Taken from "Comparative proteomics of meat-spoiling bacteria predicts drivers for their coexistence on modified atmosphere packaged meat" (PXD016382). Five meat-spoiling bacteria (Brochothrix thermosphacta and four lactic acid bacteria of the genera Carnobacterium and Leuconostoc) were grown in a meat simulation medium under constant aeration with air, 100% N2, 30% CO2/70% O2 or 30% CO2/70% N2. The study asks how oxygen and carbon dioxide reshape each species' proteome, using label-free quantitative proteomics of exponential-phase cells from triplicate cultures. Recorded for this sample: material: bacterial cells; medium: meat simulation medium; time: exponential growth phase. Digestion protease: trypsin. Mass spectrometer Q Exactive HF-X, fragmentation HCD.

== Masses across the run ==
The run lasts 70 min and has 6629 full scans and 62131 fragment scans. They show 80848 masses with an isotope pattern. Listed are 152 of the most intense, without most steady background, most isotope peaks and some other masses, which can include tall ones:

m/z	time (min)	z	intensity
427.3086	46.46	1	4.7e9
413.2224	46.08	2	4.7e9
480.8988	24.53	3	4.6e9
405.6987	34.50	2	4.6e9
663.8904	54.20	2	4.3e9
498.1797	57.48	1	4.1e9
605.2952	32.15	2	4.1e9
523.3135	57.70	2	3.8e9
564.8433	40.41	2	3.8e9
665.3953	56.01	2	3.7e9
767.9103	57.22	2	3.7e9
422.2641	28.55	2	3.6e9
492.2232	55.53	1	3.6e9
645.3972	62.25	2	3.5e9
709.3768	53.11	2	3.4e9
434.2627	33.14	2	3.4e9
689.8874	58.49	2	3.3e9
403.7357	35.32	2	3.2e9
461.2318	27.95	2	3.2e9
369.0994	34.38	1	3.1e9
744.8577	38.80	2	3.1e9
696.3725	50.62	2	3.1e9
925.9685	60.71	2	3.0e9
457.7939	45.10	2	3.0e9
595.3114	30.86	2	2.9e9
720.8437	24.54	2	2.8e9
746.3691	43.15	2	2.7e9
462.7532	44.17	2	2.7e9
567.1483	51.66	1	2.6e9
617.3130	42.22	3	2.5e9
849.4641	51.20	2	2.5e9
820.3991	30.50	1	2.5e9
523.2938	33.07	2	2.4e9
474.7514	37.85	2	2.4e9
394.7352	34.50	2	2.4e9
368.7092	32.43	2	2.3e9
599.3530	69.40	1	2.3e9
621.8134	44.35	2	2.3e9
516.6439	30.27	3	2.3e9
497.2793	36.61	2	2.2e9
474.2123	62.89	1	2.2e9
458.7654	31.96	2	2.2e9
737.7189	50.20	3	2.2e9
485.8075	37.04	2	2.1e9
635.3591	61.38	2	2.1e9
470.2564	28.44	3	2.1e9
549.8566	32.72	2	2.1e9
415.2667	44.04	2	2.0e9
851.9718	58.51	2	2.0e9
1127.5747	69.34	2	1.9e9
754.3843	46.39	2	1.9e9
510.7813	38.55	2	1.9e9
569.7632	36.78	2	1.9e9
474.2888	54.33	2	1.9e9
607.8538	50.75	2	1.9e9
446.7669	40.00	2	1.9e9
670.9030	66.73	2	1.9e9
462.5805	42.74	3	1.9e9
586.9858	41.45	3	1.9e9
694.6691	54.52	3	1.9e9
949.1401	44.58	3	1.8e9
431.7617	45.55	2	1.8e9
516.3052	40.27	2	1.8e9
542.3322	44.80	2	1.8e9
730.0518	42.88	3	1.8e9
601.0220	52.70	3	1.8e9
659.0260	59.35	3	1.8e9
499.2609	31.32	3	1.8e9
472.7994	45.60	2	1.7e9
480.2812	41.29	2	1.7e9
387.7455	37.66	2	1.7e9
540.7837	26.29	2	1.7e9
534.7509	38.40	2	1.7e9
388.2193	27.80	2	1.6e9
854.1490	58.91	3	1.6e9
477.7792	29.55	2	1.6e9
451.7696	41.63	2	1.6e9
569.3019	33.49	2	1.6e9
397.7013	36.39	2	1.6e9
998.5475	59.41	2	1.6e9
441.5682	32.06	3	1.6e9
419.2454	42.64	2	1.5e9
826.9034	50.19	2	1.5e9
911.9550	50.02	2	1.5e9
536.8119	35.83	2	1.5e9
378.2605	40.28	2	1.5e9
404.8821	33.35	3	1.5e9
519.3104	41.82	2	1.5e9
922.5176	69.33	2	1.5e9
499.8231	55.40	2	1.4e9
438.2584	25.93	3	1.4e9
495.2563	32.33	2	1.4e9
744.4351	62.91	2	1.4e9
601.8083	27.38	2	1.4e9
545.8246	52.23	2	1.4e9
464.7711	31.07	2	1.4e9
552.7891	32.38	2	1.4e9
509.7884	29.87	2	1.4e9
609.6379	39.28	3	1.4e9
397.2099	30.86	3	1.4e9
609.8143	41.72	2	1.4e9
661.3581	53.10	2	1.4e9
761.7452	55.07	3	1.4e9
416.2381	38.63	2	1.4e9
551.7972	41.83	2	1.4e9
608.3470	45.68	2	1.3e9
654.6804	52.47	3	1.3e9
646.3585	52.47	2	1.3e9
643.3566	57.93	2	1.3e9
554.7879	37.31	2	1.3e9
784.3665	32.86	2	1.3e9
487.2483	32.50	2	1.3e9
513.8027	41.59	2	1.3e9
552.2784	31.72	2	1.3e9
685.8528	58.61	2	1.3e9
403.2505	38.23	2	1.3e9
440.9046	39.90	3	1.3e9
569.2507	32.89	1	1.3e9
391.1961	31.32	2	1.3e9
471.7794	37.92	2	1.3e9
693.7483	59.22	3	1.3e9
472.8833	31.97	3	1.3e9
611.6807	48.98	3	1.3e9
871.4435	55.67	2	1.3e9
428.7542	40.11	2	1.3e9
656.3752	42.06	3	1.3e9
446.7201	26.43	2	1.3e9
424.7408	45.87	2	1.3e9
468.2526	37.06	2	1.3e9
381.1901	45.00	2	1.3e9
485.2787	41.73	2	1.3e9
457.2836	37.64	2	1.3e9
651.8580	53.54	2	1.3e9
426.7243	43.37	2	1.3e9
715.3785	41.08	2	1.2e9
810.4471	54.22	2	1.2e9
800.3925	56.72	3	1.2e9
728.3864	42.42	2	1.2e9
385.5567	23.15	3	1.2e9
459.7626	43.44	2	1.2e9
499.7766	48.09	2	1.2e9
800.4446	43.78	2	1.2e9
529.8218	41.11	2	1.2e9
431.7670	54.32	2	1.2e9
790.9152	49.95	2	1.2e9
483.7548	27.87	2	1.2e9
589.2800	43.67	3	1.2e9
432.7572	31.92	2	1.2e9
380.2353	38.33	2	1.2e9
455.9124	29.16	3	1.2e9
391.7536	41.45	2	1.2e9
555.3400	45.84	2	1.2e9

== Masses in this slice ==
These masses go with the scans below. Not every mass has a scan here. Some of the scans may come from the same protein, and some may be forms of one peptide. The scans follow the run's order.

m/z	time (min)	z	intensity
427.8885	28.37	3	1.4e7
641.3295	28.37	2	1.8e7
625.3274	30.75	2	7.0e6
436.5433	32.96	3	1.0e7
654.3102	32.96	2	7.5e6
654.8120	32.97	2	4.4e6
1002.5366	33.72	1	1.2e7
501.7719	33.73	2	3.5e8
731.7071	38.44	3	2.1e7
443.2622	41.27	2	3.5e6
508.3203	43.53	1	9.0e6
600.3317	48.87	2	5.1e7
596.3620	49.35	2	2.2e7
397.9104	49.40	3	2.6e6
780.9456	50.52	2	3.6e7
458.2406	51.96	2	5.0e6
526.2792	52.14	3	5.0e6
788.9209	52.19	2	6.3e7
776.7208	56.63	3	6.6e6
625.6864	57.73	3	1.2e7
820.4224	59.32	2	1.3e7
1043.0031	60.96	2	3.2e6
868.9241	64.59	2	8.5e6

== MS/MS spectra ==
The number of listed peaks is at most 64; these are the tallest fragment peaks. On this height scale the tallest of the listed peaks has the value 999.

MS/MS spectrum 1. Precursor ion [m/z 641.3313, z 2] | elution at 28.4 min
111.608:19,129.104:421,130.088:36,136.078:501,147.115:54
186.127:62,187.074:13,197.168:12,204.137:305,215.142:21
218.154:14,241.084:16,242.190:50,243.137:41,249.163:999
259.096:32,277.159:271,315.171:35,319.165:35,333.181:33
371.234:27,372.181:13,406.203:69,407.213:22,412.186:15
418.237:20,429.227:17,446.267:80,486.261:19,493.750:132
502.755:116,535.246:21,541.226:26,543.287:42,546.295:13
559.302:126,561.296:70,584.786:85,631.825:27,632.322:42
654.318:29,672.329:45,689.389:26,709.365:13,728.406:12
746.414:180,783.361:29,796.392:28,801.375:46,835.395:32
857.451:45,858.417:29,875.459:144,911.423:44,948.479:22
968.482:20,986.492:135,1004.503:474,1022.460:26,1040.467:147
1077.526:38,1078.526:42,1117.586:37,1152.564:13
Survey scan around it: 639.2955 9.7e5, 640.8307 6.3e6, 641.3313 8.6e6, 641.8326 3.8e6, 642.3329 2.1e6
Annotation: 147.12 [y1], 204.14 [y2], 319.17 [y3], 418.24 [y4], 546.30 [y5], 709.37 [y6], 796.39 [y7], 911.42 [y8], 1040.47 [y9], 584.79 [y10++], 242.19 [b2], 371.23 [b3], 486.26 [b4], 1078.53 [b9], 129.10 [y1-H2O], 130.09 [y1-NH3], 186.13 [y2-H2O], 1022.46 [y9-H2O], 632.32 [prec-H2O++], 136.08 [imm. Y]
Best hit: LKEDSYQVDGK
Probability: 0.99
Other candidates: none
Protein: Aldose 1-epimerase family protein (RAK27_17895, A0AAW9KA81)
Probably mixed in: YIEEGKDLEGK, charge 2, m/z 640.82; its peaks: 277.16 [b2], 333.18 [y3], 406.20 [b3], 446.27 [y4], 535.25 [b4], 561.30 [y5], 689.39 [y6], 746.41 [y7], 835.40 [b7], 875.46 [y8], 948.48 [b8], 1004.50 [y9], 1077.53 [b9], 1117.59 [y10]

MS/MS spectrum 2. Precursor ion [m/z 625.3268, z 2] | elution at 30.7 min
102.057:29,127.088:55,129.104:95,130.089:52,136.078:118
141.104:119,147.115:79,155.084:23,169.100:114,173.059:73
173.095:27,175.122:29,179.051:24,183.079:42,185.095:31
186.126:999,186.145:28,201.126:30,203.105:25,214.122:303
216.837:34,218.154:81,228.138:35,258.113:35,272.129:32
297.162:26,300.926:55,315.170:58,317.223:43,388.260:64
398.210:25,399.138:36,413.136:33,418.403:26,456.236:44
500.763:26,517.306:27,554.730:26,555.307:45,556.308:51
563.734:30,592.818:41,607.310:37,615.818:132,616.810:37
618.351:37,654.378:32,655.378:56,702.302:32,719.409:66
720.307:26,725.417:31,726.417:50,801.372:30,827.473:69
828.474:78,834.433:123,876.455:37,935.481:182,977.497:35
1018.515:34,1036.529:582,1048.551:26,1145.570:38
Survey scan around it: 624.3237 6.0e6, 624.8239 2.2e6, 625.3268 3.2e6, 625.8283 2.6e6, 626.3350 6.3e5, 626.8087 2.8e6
Annotation: no assignments
Best hit: no reliable match

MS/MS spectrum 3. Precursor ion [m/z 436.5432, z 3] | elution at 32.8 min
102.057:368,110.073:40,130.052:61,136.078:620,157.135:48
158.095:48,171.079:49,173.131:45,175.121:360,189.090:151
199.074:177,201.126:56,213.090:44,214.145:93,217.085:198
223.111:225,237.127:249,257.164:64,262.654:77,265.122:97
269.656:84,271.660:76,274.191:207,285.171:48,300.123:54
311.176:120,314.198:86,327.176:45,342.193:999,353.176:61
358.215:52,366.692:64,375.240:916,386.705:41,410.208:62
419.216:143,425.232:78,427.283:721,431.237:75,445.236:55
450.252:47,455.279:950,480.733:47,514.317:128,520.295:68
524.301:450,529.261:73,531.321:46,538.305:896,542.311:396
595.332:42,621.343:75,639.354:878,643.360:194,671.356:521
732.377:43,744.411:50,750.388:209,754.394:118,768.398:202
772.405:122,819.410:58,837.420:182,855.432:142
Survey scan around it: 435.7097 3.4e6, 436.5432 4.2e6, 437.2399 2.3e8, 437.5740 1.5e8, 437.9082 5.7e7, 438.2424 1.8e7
Annotation: 175.12 [y1], 450.25 [y4], 480.73 [y8++], 529.26 [y9++], 158.10 [y1-NH3], 223.11 [a2], 110.07 [imm. H], 136.08 [imm. Y]
Best hit: SYPMNQHGFAR
Probability: 0.90
Other candidates: none
Protein: Aldose 1-epimerase family protein (RAK27_17895, A0AAW9KA81)

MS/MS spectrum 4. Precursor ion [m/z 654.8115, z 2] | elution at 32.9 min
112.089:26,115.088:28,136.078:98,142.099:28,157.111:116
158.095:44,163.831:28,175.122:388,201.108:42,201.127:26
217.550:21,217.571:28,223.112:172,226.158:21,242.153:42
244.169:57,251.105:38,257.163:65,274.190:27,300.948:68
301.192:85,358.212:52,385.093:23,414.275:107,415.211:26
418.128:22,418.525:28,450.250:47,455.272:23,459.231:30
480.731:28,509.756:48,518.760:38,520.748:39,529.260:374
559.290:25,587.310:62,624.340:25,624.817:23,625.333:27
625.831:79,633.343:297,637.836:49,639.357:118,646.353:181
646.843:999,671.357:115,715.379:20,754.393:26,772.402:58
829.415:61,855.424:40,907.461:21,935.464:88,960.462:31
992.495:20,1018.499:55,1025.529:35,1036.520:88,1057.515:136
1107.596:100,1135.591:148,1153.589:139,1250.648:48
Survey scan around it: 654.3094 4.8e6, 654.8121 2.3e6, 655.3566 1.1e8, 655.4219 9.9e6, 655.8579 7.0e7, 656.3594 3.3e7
Annotation: 175.12 [y1], 450.25 [y4], 587.31 [y5], 715.38 [y6], 829.42 [y7], 415.21 [y7++], 960.46 [y8], 480.73 [y8++], 1057.52 [y9], 529.26 [y9++], 251.11 [b2], 157.11 [y1-H2O], 158.10 [y1-NH3], 520.75 [y9-NH3++], 223.11 [a2], 112.09 [imm. R-NH3], 136.08 [imm. Y]
Best hit: SYPMNQHGFAR via the M+1 peak
Probability: 0.99
Other candidates: none
Protein: Aldose 1-epimerase family protein (RAK27_17895, A0AAW9KA81)

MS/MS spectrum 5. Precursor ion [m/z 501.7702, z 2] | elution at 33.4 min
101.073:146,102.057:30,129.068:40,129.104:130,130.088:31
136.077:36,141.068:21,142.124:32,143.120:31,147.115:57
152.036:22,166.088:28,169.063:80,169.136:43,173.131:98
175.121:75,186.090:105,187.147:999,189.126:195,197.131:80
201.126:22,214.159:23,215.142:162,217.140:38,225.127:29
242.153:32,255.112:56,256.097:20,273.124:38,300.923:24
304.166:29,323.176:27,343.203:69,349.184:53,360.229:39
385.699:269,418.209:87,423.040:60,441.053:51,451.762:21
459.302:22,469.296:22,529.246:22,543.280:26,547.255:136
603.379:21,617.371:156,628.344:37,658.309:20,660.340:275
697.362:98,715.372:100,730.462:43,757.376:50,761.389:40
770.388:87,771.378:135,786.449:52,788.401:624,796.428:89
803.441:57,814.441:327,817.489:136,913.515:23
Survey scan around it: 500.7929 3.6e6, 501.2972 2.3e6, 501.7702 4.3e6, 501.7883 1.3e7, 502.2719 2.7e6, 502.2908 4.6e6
Annotation: 175.12 [y1], 304.17 [y2], 418.21 [y3], 547.26 [y4], 660.34 [y5], 788.40 [y6], 215.14 [b2], 343.20 [b3], 529.25 [y4-H2O], 770.39 [y6-H2O], 771.38 [y6-NH3], 385.70 [y6-H2O++], 197.13 [b2-H2O], 187.15 [a2], 214.16 [internal IQ-CO], 242.15 [internal IQ], 101.07 [imm. Q], 102.06 [imm. E]
Best hit: TIQLENER
Probability: 0.99
Other candidates: none
Protein: Aldose 1-epimerase family protein (RAK27_17895, A0AAW9KA81)
Probably mixed in: GQSIGTVNVK, charge 2, m/z 501.79; its peaks: 147.12 [y1], 186.09 [b2], 273.12 [b3], 360.23 [y3], 459.30 [y4], 617.37 [y6], 817.49 [y8]

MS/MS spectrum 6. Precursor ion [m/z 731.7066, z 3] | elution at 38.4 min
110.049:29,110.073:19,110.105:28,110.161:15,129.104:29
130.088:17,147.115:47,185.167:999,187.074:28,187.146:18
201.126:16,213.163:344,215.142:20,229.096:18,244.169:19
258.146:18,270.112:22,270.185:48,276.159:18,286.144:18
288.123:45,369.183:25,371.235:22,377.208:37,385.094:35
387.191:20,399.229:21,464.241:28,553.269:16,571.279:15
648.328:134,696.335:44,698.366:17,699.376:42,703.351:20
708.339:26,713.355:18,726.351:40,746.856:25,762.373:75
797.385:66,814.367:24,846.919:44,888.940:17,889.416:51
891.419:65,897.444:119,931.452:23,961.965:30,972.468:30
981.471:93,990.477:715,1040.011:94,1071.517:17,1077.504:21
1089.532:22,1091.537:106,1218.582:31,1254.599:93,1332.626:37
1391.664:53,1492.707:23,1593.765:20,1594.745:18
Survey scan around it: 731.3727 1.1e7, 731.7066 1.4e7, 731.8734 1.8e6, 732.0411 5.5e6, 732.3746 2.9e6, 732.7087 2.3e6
Annotation: 147.12 [y1], 276.16 [y2], 377.21 [y3], 464.24 [y4], 648.33 [y6], 762.37 [y7], 891.42 [y8], 1091.54 [y10], 1254.60 [y11], 1391.66 [y12], 696.34 [y12++], 1492.71 [y13], 746.86 [y13++], 1593.77 [y14], 797.39 [y14++], 846.92 [y15++], 897.44 [y16++], 961.97 [y17++], 1040.01 [y19++], 213.16 [b2], 270.19 [b3], 399.23 [b4], 129.10 [y1-H2O], 130.09 [y1-NH3], 258.15 [y2-H2O], 972.47 [y9-H2O], 981.47 [y18-H2O++], 185.17 [a2], 371.24 [a4], 187.07 [internal GE], 201.13 [internal TV], 270.11 [internal GET-H2O], 286.14 [internal VGE], 288.12 [internal GET], 387.19 [internal VGET], 110.07 [imm. H]
Best hit: LVGETVTTHYTVENPSSTEK via the M+1 peak
Probability: 0.99
Other candidates: none
Protein: Aldose 1-epimerase family protein (RAK27_17895, A0AAW9KA81)

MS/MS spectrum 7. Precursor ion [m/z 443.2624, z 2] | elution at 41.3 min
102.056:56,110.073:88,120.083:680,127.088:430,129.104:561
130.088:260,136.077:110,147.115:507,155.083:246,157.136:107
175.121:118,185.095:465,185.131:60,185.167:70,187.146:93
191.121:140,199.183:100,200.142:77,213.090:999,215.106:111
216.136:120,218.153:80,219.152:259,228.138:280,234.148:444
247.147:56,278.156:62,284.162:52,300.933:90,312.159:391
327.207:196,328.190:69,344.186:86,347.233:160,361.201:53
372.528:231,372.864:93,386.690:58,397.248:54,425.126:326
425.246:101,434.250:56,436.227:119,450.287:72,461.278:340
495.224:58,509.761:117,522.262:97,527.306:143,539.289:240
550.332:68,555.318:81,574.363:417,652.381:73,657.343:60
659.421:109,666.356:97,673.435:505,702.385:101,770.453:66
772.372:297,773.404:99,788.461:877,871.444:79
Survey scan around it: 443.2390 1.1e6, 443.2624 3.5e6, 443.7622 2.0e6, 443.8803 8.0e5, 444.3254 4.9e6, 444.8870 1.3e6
Annotation: 147.12 [y1], 461.28 [y4], 574.36 [y5], 673.44 [y6], 213.09 [b2], 312.16 [b3], 425.25 [b4], 129.10 [y1-H2O], 130.09 [y1-NH3], 185.10 [a2], 284.16 [a3], 397.25 [a4]
Best hit: DPVLSNLK
Probability: 0.80
Other candidates: PDVLSNLK (0.10)
Protein: Uncharacterized protein (CKN69_02085, A0A7Z8G5U9), if the peptide is right

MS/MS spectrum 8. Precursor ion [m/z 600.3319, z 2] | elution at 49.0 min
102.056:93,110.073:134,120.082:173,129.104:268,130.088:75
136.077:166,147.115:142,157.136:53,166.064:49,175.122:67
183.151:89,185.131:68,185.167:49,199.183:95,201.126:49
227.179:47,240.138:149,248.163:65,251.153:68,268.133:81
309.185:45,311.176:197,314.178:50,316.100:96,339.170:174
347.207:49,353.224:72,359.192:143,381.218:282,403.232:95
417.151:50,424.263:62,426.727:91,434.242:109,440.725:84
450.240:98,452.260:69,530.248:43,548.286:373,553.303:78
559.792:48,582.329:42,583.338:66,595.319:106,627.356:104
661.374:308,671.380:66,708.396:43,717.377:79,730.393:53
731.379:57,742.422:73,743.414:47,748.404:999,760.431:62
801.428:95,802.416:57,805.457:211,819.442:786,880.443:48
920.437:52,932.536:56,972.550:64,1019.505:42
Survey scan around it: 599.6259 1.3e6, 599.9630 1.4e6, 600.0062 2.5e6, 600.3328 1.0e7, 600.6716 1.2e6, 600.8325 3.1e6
Annotation: no assignments
Best hit: no confident match

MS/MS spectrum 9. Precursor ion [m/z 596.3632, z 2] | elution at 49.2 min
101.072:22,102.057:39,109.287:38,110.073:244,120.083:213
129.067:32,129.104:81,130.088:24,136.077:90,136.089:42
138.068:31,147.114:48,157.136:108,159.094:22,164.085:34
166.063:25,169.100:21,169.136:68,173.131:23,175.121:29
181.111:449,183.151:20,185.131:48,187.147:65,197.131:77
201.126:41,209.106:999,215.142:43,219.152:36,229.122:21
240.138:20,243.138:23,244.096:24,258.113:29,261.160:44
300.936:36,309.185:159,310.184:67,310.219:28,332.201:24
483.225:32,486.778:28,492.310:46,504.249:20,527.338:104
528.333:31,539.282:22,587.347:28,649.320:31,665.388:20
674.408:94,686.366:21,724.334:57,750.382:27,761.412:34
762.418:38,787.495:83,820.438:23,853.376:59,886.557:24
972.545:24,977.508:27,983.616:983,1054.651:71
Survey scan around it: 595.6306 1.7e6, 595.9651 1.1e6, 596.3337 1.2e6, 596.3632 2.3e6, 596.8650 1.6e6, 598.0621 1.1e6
Annotation: 175.12 [y1], 527.34 [y5], 674.41 [y6], 787.50 [y7], 886.56 [y8], 983.62 [y9], 492.31 [y9++], 1054.65 [y10], 209.11 [b2], 665.39 [b6], 181.11 [a2], 587.35 [prec-H2O++], 169.10 [internal AP], 169.14 [internal PV-CO], 197.13 [internal PV], 310.22 [internal PVL], 110.07 [imm. H], 120.08 [imm. F]
Best hit: HAPVLFPVVGR
Probability: 0.99
Other candidates: none
Protein: Aldose 1-epimerase family protein (RAK27_17895, A0AAW9KA81)

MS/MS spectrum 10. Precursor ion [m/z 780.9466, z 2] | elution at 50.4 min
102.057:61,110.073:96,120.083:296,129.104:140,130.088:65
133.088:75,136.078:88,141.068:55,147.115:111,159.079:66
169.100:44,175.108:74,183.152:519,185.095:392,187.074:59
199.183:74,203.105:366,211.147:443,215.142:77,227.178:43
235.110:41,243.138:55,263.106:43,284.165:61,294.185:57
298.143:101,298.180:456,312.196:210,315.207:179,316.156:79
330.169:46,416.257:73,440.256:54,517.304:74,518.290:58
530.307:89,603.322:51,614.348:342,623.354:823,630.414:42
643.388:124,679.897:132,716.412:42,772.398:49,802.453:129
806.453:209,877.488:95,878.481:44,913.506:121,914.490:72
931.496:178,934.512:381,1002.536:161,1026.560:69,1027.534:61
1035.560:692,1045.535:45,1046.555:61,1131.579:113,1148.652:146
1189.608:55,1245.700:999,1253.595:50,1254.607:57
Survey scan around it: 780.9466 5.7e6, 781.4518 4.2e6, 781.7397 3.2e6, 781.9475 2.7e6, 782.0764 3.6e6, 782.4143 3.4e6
Annotation: 147.12 [y1], 315.21 [y3], 416.26 [y4], 643.39 [y6], 806.45 [y7], 877.49 [y8], 934.51 [y9], 1035.56 [y10], 518.29 [y10++], 1148.65 [y11], 1245.70 [y12], 623.35 [y12++], 679.90 [y13++], 203.11 [b2], 129.10 [y1-H2O], 130.09 [y1-NH3], 614.35 [y12-H2O++], 185.10 [b2-H2O], 298.18 [b3-H2O], 175.11 [a2], 141.07 [internal TG-H2O], 159.08 [internal TG], 169.10 [internal PA], 183.15 [internal IP-CO], 211.15 [internal IP], 215.14 [internal TI], 235.11 [internal AY], 294.19 [internal TIP-H2O], 312.20 [internal TIP], 440.26 [internal PLTGA], 603.32 [internal PLTGAY], 136.08 [imm. Y]
Best hit: TTIPLTGAYLNTPAK
Probability: 0.99
Other candidates: none
Protein: Aldose 1-epimerase family protein (RAK27_17895, A0AAW9KA81)

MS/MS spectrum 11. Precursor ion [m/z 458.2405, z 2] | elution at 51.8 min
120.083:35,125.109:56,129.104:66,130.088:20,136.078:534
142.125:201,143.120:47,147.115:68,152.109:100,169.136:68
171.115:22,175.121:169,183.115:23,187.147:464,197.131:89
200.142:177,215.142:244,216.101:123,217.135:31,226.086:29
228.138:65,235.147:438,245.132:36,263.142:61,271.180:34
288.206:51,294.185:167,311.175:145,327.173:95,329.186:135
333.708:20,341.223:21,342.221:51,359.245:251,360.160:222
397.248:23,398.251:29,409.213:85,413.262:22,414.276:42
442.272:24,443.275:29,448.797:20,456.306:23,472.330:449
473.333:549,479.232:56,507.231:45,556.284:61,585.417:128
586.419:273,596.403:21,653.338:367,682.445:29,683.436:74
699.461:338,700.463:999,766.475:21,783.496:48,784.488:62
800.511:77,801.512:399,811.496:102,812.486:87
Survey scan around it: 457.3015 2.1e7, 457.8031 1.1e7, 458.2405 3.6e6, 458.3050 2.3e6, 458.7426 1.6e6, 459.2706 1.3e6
Annotation: 147.12 [y1], 294.19 [y2], 409.21 [y3], 556.28 [y4], 653.34 [y5], 327.17 [y5++], 263.14 [b2], 129.10 [y1-H2O], 130.09 [y1-NH3], 245.13 [b2-H2O], 235.15 [a2], 360.16 [internal PFD], 507.23 [internal PFDF], 120.08 [imm. F], 136.08 [imm. Y]
Best hit: VYPFDFK
Probability: 0.99
Other candidates: none
Protein: Aldose 1-epimerase family protein (RAK27_17895, A0AAW9KA81)

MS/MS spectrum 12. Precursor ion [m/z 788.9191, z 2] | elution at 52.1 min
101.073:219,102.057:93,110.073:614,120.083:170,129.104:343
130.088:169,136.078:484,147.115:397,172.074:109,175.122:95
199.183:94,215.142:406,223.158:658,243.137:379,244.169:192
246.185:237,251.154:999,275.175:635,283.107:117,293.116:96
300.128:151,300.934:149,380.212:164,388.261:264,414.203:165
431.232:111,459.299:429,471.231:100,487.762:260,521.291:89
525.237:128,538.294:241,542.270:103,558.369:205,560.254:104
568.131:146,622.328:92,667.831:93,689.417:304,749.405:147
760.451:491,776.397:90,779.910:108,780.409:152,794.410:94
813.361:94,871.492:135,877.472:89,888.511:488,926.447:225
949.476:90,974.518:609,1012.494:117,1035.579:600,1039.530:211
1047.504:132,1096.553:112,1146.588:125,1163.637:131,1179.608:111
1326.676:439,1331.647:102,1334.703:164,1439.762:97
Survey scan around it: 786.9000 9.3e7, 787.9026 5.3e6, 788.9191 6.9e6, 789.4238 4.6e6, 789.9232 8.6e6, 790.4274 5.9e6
Annotation: 147.12 [y1], 246.19 [y2], 538.29 [y4], 1179.61 [y10], 1326.68 [y11], 1439.76 [y12], 251.15 [b2], 813.36 [b7], 926.45 [b8], 1039.53 [b9], 1331.65 [b11], 129.10 [y1-H2O], 130.09 [y1-NH3], 380.21 [b3-H2O], 223.16 [a2], 779.91 [prec-H2O++], 780.41 [prec-NH3++], 102.06 [imm. E], 110.07 [imm. H], 120.08 [imm. F], 136.08 [imm. Y]
Best hit: HLFDNDALIYEVK
Probability: 0.98
Other candidates: none
Protein: Aldose 1-epimerase family protein (RAK27_17895, A0AAW9KA81)
Probably mixed in: LEGNQFQAMVAIGAK, charge 2, m/z 788.91; its peaks: 243.14 [b2], 275.18 [y3], 388.26 [y4], 414.20 [b4], 459.30 [y5], 558.37 [y6], 760.45 [y8], 888.51 [y9], 1035.58 [y10], 1163.64 [y11], 1334.70 [y13]

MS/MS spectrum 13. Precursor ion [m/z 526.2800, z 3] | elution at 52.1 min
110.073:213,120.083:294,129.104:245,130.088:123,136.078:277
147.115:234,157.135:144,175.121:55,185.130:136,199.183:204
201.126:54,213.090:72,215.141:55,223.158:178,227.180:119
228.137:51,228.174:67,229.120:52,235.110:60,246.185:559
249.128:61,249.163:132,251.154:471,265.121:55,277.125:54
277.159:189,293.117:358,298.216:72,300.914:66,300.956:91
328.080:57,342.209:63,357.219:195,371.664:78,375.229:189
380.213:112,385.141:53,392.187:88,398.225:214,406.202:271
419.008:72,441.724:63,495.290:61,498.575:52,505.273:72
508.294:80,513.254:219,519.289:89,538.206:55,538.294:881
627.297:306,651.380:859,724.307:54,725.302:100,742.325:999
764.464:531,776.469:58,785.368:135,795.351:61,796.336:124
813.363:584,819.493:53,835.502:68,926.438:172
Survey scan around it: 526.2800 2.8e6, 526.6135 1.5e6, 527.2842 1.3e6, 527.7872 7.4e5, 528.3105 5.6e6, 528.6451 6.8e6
The same neutral mass as scan 12, at another charge and at about the same time. Recurring here: that scan's b2, b7, y1, y2 and y4.
Annotation: 147.12 [y1], 246.19 [y2], 375.23 [y3], 538.29 [y4], 651.38 [y5], 764.46 [y6], 835.50 [y7], 251.15 [b2], 398.23 [b3], 513.25 [b4], 627.30 [b5], 742.33 [b6], 371.66 [b6++], 813.36 [b7], 129.10 [y1-H2O], 130.09 [y1-NH3], 228.17 [y2-H2O], 357.22 [y3-H2O], 380.21 [b3-H2O], 725.30 [b6-NH3], 795.35 [b7-H2O], 796.34 [b7-NH3], 223.16 [a2], 785.37 [a7], 157.14 [internal AL-CO], 185.13 [internal AL], 199.18 [internal LI-CO], 201.13 [internal EV-CO], 227.18 [internal LI], 229.12 [internal EV], 249.16 [internal IY-CO], 265.12 [internal YE-CO], 277.16 [internal IY], 293.12 [internal YE], 298.22 [internal ALI], 392.19 [internal YEV], 406.20 [internal IYE], 505.27 [internal IYEV], 519.29 [internal LIYE], 110.07 [imm. H], 120.08 [imm. F], 136.08 [imm. Y]
Best hit: HLFDNDALIYEVK
Probability: 0.99
Other candidates: none
Protein: Aldose 1-epimerase family protein (RAK27_17895, A0AAW9KA81)

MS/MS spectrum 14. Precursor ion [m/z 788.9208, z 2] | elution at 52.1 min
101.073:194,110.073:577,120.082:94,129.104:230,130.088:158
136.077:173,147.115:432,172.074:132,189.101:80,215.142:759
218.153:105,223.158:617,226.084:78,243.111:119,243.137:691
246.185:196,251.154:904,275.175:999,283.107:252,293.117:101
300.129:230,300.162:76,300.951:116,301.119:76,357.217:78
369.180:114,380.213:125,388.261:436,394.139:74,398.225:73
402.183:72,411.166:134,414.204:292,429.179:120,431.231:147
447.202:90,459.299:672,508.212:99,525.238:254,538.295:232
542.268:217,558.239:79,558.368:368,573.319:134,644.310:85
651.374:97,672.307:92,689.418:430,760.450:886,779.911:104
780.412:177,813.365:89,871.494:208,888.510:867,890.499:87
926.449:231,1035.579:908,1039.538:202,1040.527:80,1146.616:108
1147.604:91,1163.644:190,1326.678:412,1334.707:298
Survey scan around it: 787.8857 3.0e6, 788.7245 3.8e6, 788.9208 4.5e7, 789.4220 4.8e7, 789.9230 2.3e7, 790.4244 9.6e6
Same precursor as scan 12 and at about the same time. The peaks in common include that scan's b2, b7, b8, b9, y1, y2, y4 and y11.
Annotation: 147.12 [y1], 246.19 [y2], 538.30 [y4], 651.37 [y5], 1326.68 [y11], 251.15 [b2], 398.23 [b3], 813.37 [b7], 926.45 [b8], 1039.54 [b9], 129.10 [y1-H2O], 130.09 [y1-NH3], 357.22 [y3-H2O], 380.21 [b3-H2O], 223.16 [a2], 779.91 [prec-H2O++], 301.12 [internal NDA], 110.07 [imm. H], 120.08 [imm. F], 136.08 [imm. Y], 780.41 [prec-H2O++ isotope]
Best hit: HLFDNDALIYEVK
Probability: 0.90
Other candidates: none
Protein: Aldose 1-epimerase family protein (RAK27_17895, A0AAW9KA81)
Probably mixed in: LEGNQFQAMVAIGAK, charge 2, m/z 788.91; its peaks: 218.15 [y2], 243.14 [b2], 275.18 [y3], 300.16 [b3], 388.26 [y4], 414.20 [b4], 459.30 [y5], 542.27 [b5], 558.37 [y6], 760.45 [y8], 888.51 [y9], 1035.58 [y10], 1163.64 [y11], 1334.71 [y13]

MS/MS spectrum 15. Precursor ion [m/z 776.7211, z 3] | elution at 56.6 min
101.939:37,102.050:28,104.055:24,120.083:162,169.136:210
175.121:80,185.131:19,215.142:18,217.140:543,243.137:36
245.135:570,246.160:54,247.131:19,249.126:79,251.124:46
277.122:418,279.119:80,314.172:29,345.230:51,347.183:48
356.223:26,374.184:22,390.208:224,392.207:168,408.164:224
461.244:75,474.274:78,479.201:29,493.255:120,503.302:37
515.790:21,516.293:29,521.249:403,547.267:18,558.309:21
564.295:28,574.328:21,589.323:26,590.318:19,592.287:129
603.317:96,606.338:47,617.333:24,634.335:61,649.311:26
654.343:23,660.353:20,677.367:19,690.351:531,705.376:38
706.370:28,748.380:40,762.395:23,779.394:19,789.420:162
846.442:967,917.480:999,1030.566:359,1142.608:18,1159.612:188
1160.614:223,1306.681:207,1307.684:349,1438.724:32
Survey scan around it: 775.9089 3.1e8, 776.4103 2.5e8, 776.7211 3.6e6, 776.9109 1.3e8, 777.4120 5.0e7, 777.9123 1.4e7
Annotation: no assignments
Best hit: not identified

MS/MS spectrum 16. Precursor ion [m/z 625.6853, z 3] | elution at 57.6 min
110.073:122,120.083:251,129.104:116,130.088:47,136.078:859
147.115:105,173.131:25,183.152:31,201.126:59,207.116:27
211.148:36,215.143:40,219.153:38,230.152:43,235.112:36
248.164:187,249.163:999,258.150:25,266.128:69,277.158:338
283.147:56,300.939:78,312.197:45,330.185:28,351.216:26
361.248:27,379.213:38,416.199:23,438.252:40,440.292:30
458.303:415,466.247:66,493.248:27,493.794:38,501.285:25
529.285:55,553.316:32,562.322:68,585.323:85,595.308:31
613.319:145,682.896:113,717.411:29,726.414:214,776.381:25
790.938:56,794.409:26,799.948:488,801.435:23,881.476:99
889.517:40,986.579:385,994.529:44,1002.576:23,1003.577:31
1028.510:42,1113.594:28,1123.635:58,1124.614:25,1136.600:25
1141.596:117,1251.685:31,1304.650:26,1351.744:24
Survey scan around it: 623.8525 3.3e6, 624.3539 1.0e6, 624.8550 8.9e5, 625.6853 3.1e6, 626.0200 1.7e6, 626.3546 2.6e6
Annotation: 147.12 [y1], 248.16 [y2], 361.25 [y3], 458.30 [y4], 889.52 [y8], 986.58 [y9], 493.79 [y9++], 1123.64 [y10], 562.32 [y10++], 1251.69 [y12], 682.90 [y13++], 726.41 [y14++], 799.95 [y15++], 881.48 [y16++], 277.16 [b2], 1304.65 [b12], 129.10 [y1-H2O], 130.09 [y1-NH3], 230.15 [y2-H2O], 440.29 [y4-H2O], 553.32 [y10-H2O++], 717.41 [y14-H2O++], 790.94 [y15-H2O++], 493.25 [b4-H2O], 249.16 [a2], 173.13 [internal SI-CO], 183.15 [internal IP-CO], 201.13 [internal SI], 207.12 [internal FS-CO], 211.15 [internal IP], 215.14 [internal LT], 235.11 [internal FS], 258.15 [internal SIG], 266.13 [internal GAH], 312.20 [internal PLT], 379.21 [internal IGAH], 416.20 [internal PGFN], 529.29 [internal PGFNI], 110.07 [imm. H], 120.08 [imm. F], 136.08 [imm. Y]
Best hit: LYFSIGAHPGFNIPLTK
Probability: 0.99
Other candidates: none
Protein: Aldose 1-epimerase family protein (RAK27_17895, A0AAW9KA81)

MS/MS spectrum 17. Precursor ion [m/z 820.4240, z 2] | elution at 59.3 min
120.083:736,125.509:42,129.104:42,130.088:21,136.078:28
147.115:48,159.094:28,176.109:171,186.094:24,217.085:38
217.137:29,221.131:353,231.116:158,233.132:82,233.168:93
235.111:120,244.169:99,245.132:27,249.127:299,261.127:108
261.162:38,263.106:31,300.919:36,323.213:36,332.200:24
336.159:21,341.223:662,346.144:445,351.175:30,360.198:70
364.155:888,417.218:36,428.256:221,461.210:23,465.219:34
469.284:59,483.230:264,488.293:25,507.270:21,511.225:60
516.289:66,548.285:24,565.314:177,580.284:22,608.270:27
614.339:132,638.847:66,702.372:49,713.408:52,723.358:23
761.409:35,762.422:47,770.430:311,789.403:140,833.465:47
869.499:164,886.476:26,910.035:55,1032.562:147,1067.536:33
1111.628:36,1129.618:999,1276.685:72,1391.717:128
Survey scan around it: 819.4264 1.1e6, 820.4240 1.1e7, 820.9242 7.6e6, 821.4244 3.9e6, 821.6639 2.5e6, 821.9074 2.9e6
Annotation: 147.12 [y1], 244.17 [y2], 341.22 [y3], 428.26 [y4], 614.34 [y5], 713.41 [y6], 770.43 [y7], 869.50 [y8], 1032.56 [y9], 1129.62 [y10], 565.31 [y10++], 1276.69 [y11], 638.85 [y11++], 1391.72 [y12], 249.13 [b2], 364.16 [b3], 511.23 [b4], 129.10 [y1-H2O], 130.09 [y1-NH3], 323.21 [y3-H2O], 231.12 [b2-H2O], 346.14 [b3-H2O], 221.13 [a2], 336.16 [a3], 483.23 [a4], 217.09 [internal TD], 217.14 [internal FP-CO], 233.13 [internal PY-CO], 235.11 [internal DF-CO], 245.13 [internal FP], 261.13 [internal PY], 263.11 [internal DF], 360.20 [internal PYV], 417.22 [internal PYVG], 461.21 [internal TDFP], 507.27 [internal FPYV], 516.29 [internal PYVGV], 702.37 [internal PYVGVW], 120.08 [imm. F], 136.08 [imm. Y], 159.09 [imm. W]
Best hit: FTDFPYVGVWSPPK
Probability: 0.99
Other candidates: none
Protein: Aldose 1-epimerase family protein (RAK27_17895, A0AAW9KA81)

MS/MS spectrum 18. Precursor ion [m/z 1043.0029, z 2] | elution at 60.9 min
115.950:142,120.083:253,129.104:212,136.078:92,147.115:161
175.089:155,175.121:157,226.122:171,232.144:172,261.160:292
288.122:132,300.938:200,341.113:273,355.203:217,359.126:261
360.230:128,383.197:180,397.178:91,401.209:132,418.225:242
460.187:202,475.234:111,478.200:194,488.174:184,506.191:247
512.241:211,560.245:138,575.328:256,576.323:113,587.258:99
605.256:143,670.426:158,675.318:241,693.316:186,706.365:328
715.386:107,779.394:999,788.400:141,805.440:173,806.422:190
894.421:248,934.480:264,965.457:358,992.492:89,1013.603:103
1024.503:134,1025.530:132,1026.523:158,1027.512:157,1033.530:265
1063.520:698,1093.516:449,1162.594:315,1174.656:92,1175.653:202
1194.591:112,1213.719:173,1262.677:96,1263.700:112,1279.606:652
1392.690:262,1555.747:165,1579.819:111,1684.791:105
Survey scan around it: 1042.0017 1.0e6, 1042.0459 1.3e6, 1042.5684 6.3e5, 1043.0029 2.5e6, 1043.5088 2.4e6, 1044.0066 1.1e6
Annotation: 175.12 [y1], 232.14 [y2], 418.23 [y3], 779.39 [y6], 894.42 [y7], 965.46 [y8], 1093.52 [y9], 1279.61 [y10], 1392.69 [y11], 1555.75 [y12], 1684.79 [y13], 288.12 [b3], 401.21 [b4], 693.32 [b6], 992.49 [b8], 383.20 [b4-H2O], 512.24 [b5-H2O], 788.40 [b7-H2O], 136.08 [imm. Y]
Best hit: ETGIEYLWQADPTYWGR
Probability: 0.99
Other candidates: none
Protein: Aldose 1-epimerase family protein (RAK27_17895, A0AAW9KA81)

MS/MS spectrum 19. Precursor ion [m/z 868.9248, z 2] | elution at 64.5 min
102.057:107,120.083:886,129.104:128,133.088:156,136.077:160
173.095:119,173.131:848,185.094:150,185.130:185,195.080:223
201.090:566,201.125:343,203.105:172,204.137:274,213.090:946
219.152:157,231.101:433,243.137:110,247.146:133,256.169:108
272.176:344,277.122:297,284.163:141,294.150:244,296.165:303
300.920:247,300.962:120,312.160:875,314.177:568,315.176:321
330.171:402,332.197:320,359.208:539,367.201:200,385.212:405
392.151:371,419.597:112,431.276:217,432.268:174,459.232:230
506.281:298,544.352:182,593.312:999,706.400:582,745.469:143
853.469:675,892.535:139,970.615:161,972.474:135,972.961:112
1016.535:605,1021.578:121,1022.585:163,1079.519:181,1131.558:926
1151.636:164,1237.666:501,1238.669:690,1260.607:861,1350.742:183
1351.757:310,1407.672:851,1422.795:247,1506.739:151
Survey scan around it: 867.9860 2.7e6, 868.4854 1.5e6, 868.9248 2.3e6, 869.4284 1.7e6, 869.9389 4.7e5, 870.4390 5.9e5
Annotation: 272.18 [y2], 359.21 [y3], 506.28 [y4], 593.31 [y5], 706.40 [y6], 853.47 [y7], 1016.54 [y8], 1131.56 [y9], 1260.61 [y10], 1407.67 [y11], 1506.74 [y12], 231.10 [b2], 330.17 [b3], 213.09 [b2-H2O], 312.16 [b3-H2O], 459.23 [b4-H2O], 102.06 [a1], 203.11 [a2], 173.13 [internal TV-CO], 185.09 [internal SP], 201.13 [internal TV], 219.15 [internal VF-CO], 247.15 [internal VF], 277.12 [internal FE], 392.15 [internal FED], 120.08 [imm. F], 136.08 [imm. Y]
Best hit: ETVFEDYFLSFSPR
Probability: 0.99
Other candidates: none
Protein: Aldose 1-epimerase family protein (RAK27_17895, A0AAW9KA81)
Probably mixed in: EALALSEEFSLLVQGK, charge 2, m/z 867.49; its peaks: 201.09 [b2], 204.14 [y2], 314.18 [b3], 332.20 [y3], 385.21 [b4], 544.35 [y5]

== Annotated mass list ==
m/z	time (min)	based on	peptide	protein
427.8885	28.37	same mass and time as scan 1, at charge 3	LKEDSYQVDGK	Aldose 1-epimerase family protein (A0AAW9KA81)
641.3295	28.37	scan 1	LKEDSYQVDGK	Aldose 1-epimerase family protein (A0AAW9KA81)
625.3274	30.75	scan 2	unassigned	-
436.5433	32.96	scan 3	SYPMNQHGFAR	Aldose 1-epimerase family protein (A0AAW9KA81)
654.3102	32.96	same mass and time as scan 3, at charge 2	SYPMNQHGFAR	Aldose 1-epimerase family protein (A0AAW9KA81)
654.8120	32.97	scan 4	SYPMNQHGFAR via the M+1 peak	Aldose 1-epimerase family protein (A0AAW9KA81)
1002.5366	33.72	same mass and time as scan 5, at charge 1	TIQLENER	Aldose 1-epimerase family protein (A0AAW9KA81)
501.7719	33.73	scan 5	TIQLENER	Aldose 1-epimerase family protein (A0AAW9KA81)
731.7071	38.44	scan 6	LVGETVTTHYTVENPSSTEK via the M+1 peak	Aldose 1-epimerase family protein (A0AAW9KA81)
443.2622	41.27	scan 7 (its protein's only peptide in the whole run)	DPVLSNLK (uncertain)	Uncharacterized protein (A0A7Z8G5U9), if the peptide is right (rests on one peptide)
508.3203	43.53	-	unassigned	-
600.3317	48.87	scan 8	unassigned	-
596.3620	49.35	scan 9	HAPVLFPVVGR	Aldose 1-epimerase family protein (A0AAW9KA81)
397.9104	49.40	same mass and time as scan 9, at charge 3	HAPVLFPVVGR	Aldose 1-epimerase family protein (A0AAW9KA81)
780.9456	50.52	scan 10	TTIPLTGAYLNTPAK	Aldose 1-epimerase family protein (A0AAW9KA81)
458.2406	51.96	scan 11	VYPFDFK	Aldose 1-epimerase family protein (A0AAW9KA81)
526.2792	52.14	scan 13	HLFDNDALIYEVK	Aldose 1-epimerase family protein (A0AAW9KA81)
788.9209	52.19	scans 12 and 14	HLFDNDALIYEVK	Aldose 1-epimerase family protein (A0AAW9KA81)
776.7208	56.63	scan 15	unassigned	-
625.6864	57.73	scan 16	LYFSIGAHPGFNIPLTK	Aldose 1-epimerase family protein (A0AAW9KA81)
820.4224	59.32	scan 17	FTDFPYVGVWSPPK	Aldose 1-epimerase family protein (A0AAW9KA81)
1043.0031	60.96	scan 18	ETGIEYLWQADPTYWGR	Aldose 1-epimerase family protein (A0AAW9KA81)
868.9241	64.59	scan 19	ETVFEDYFLSFSPR	Aldose 1-epimerase family protein (A0AAW9KA81)

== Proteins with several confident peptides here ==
- Scans 1, 3, 4, 5, 6, 9, 10, 11, 12, 13, 14, 16, 17, 18 and 19: 12 peptides of Aldose 1-epimerase family protein (RAK27_17895, A0AAW9KA81). These scans cover residues 2-9, 28-77, 104-110, 117-167, 171-185, 199-211 and 231-244 of its 292 residues.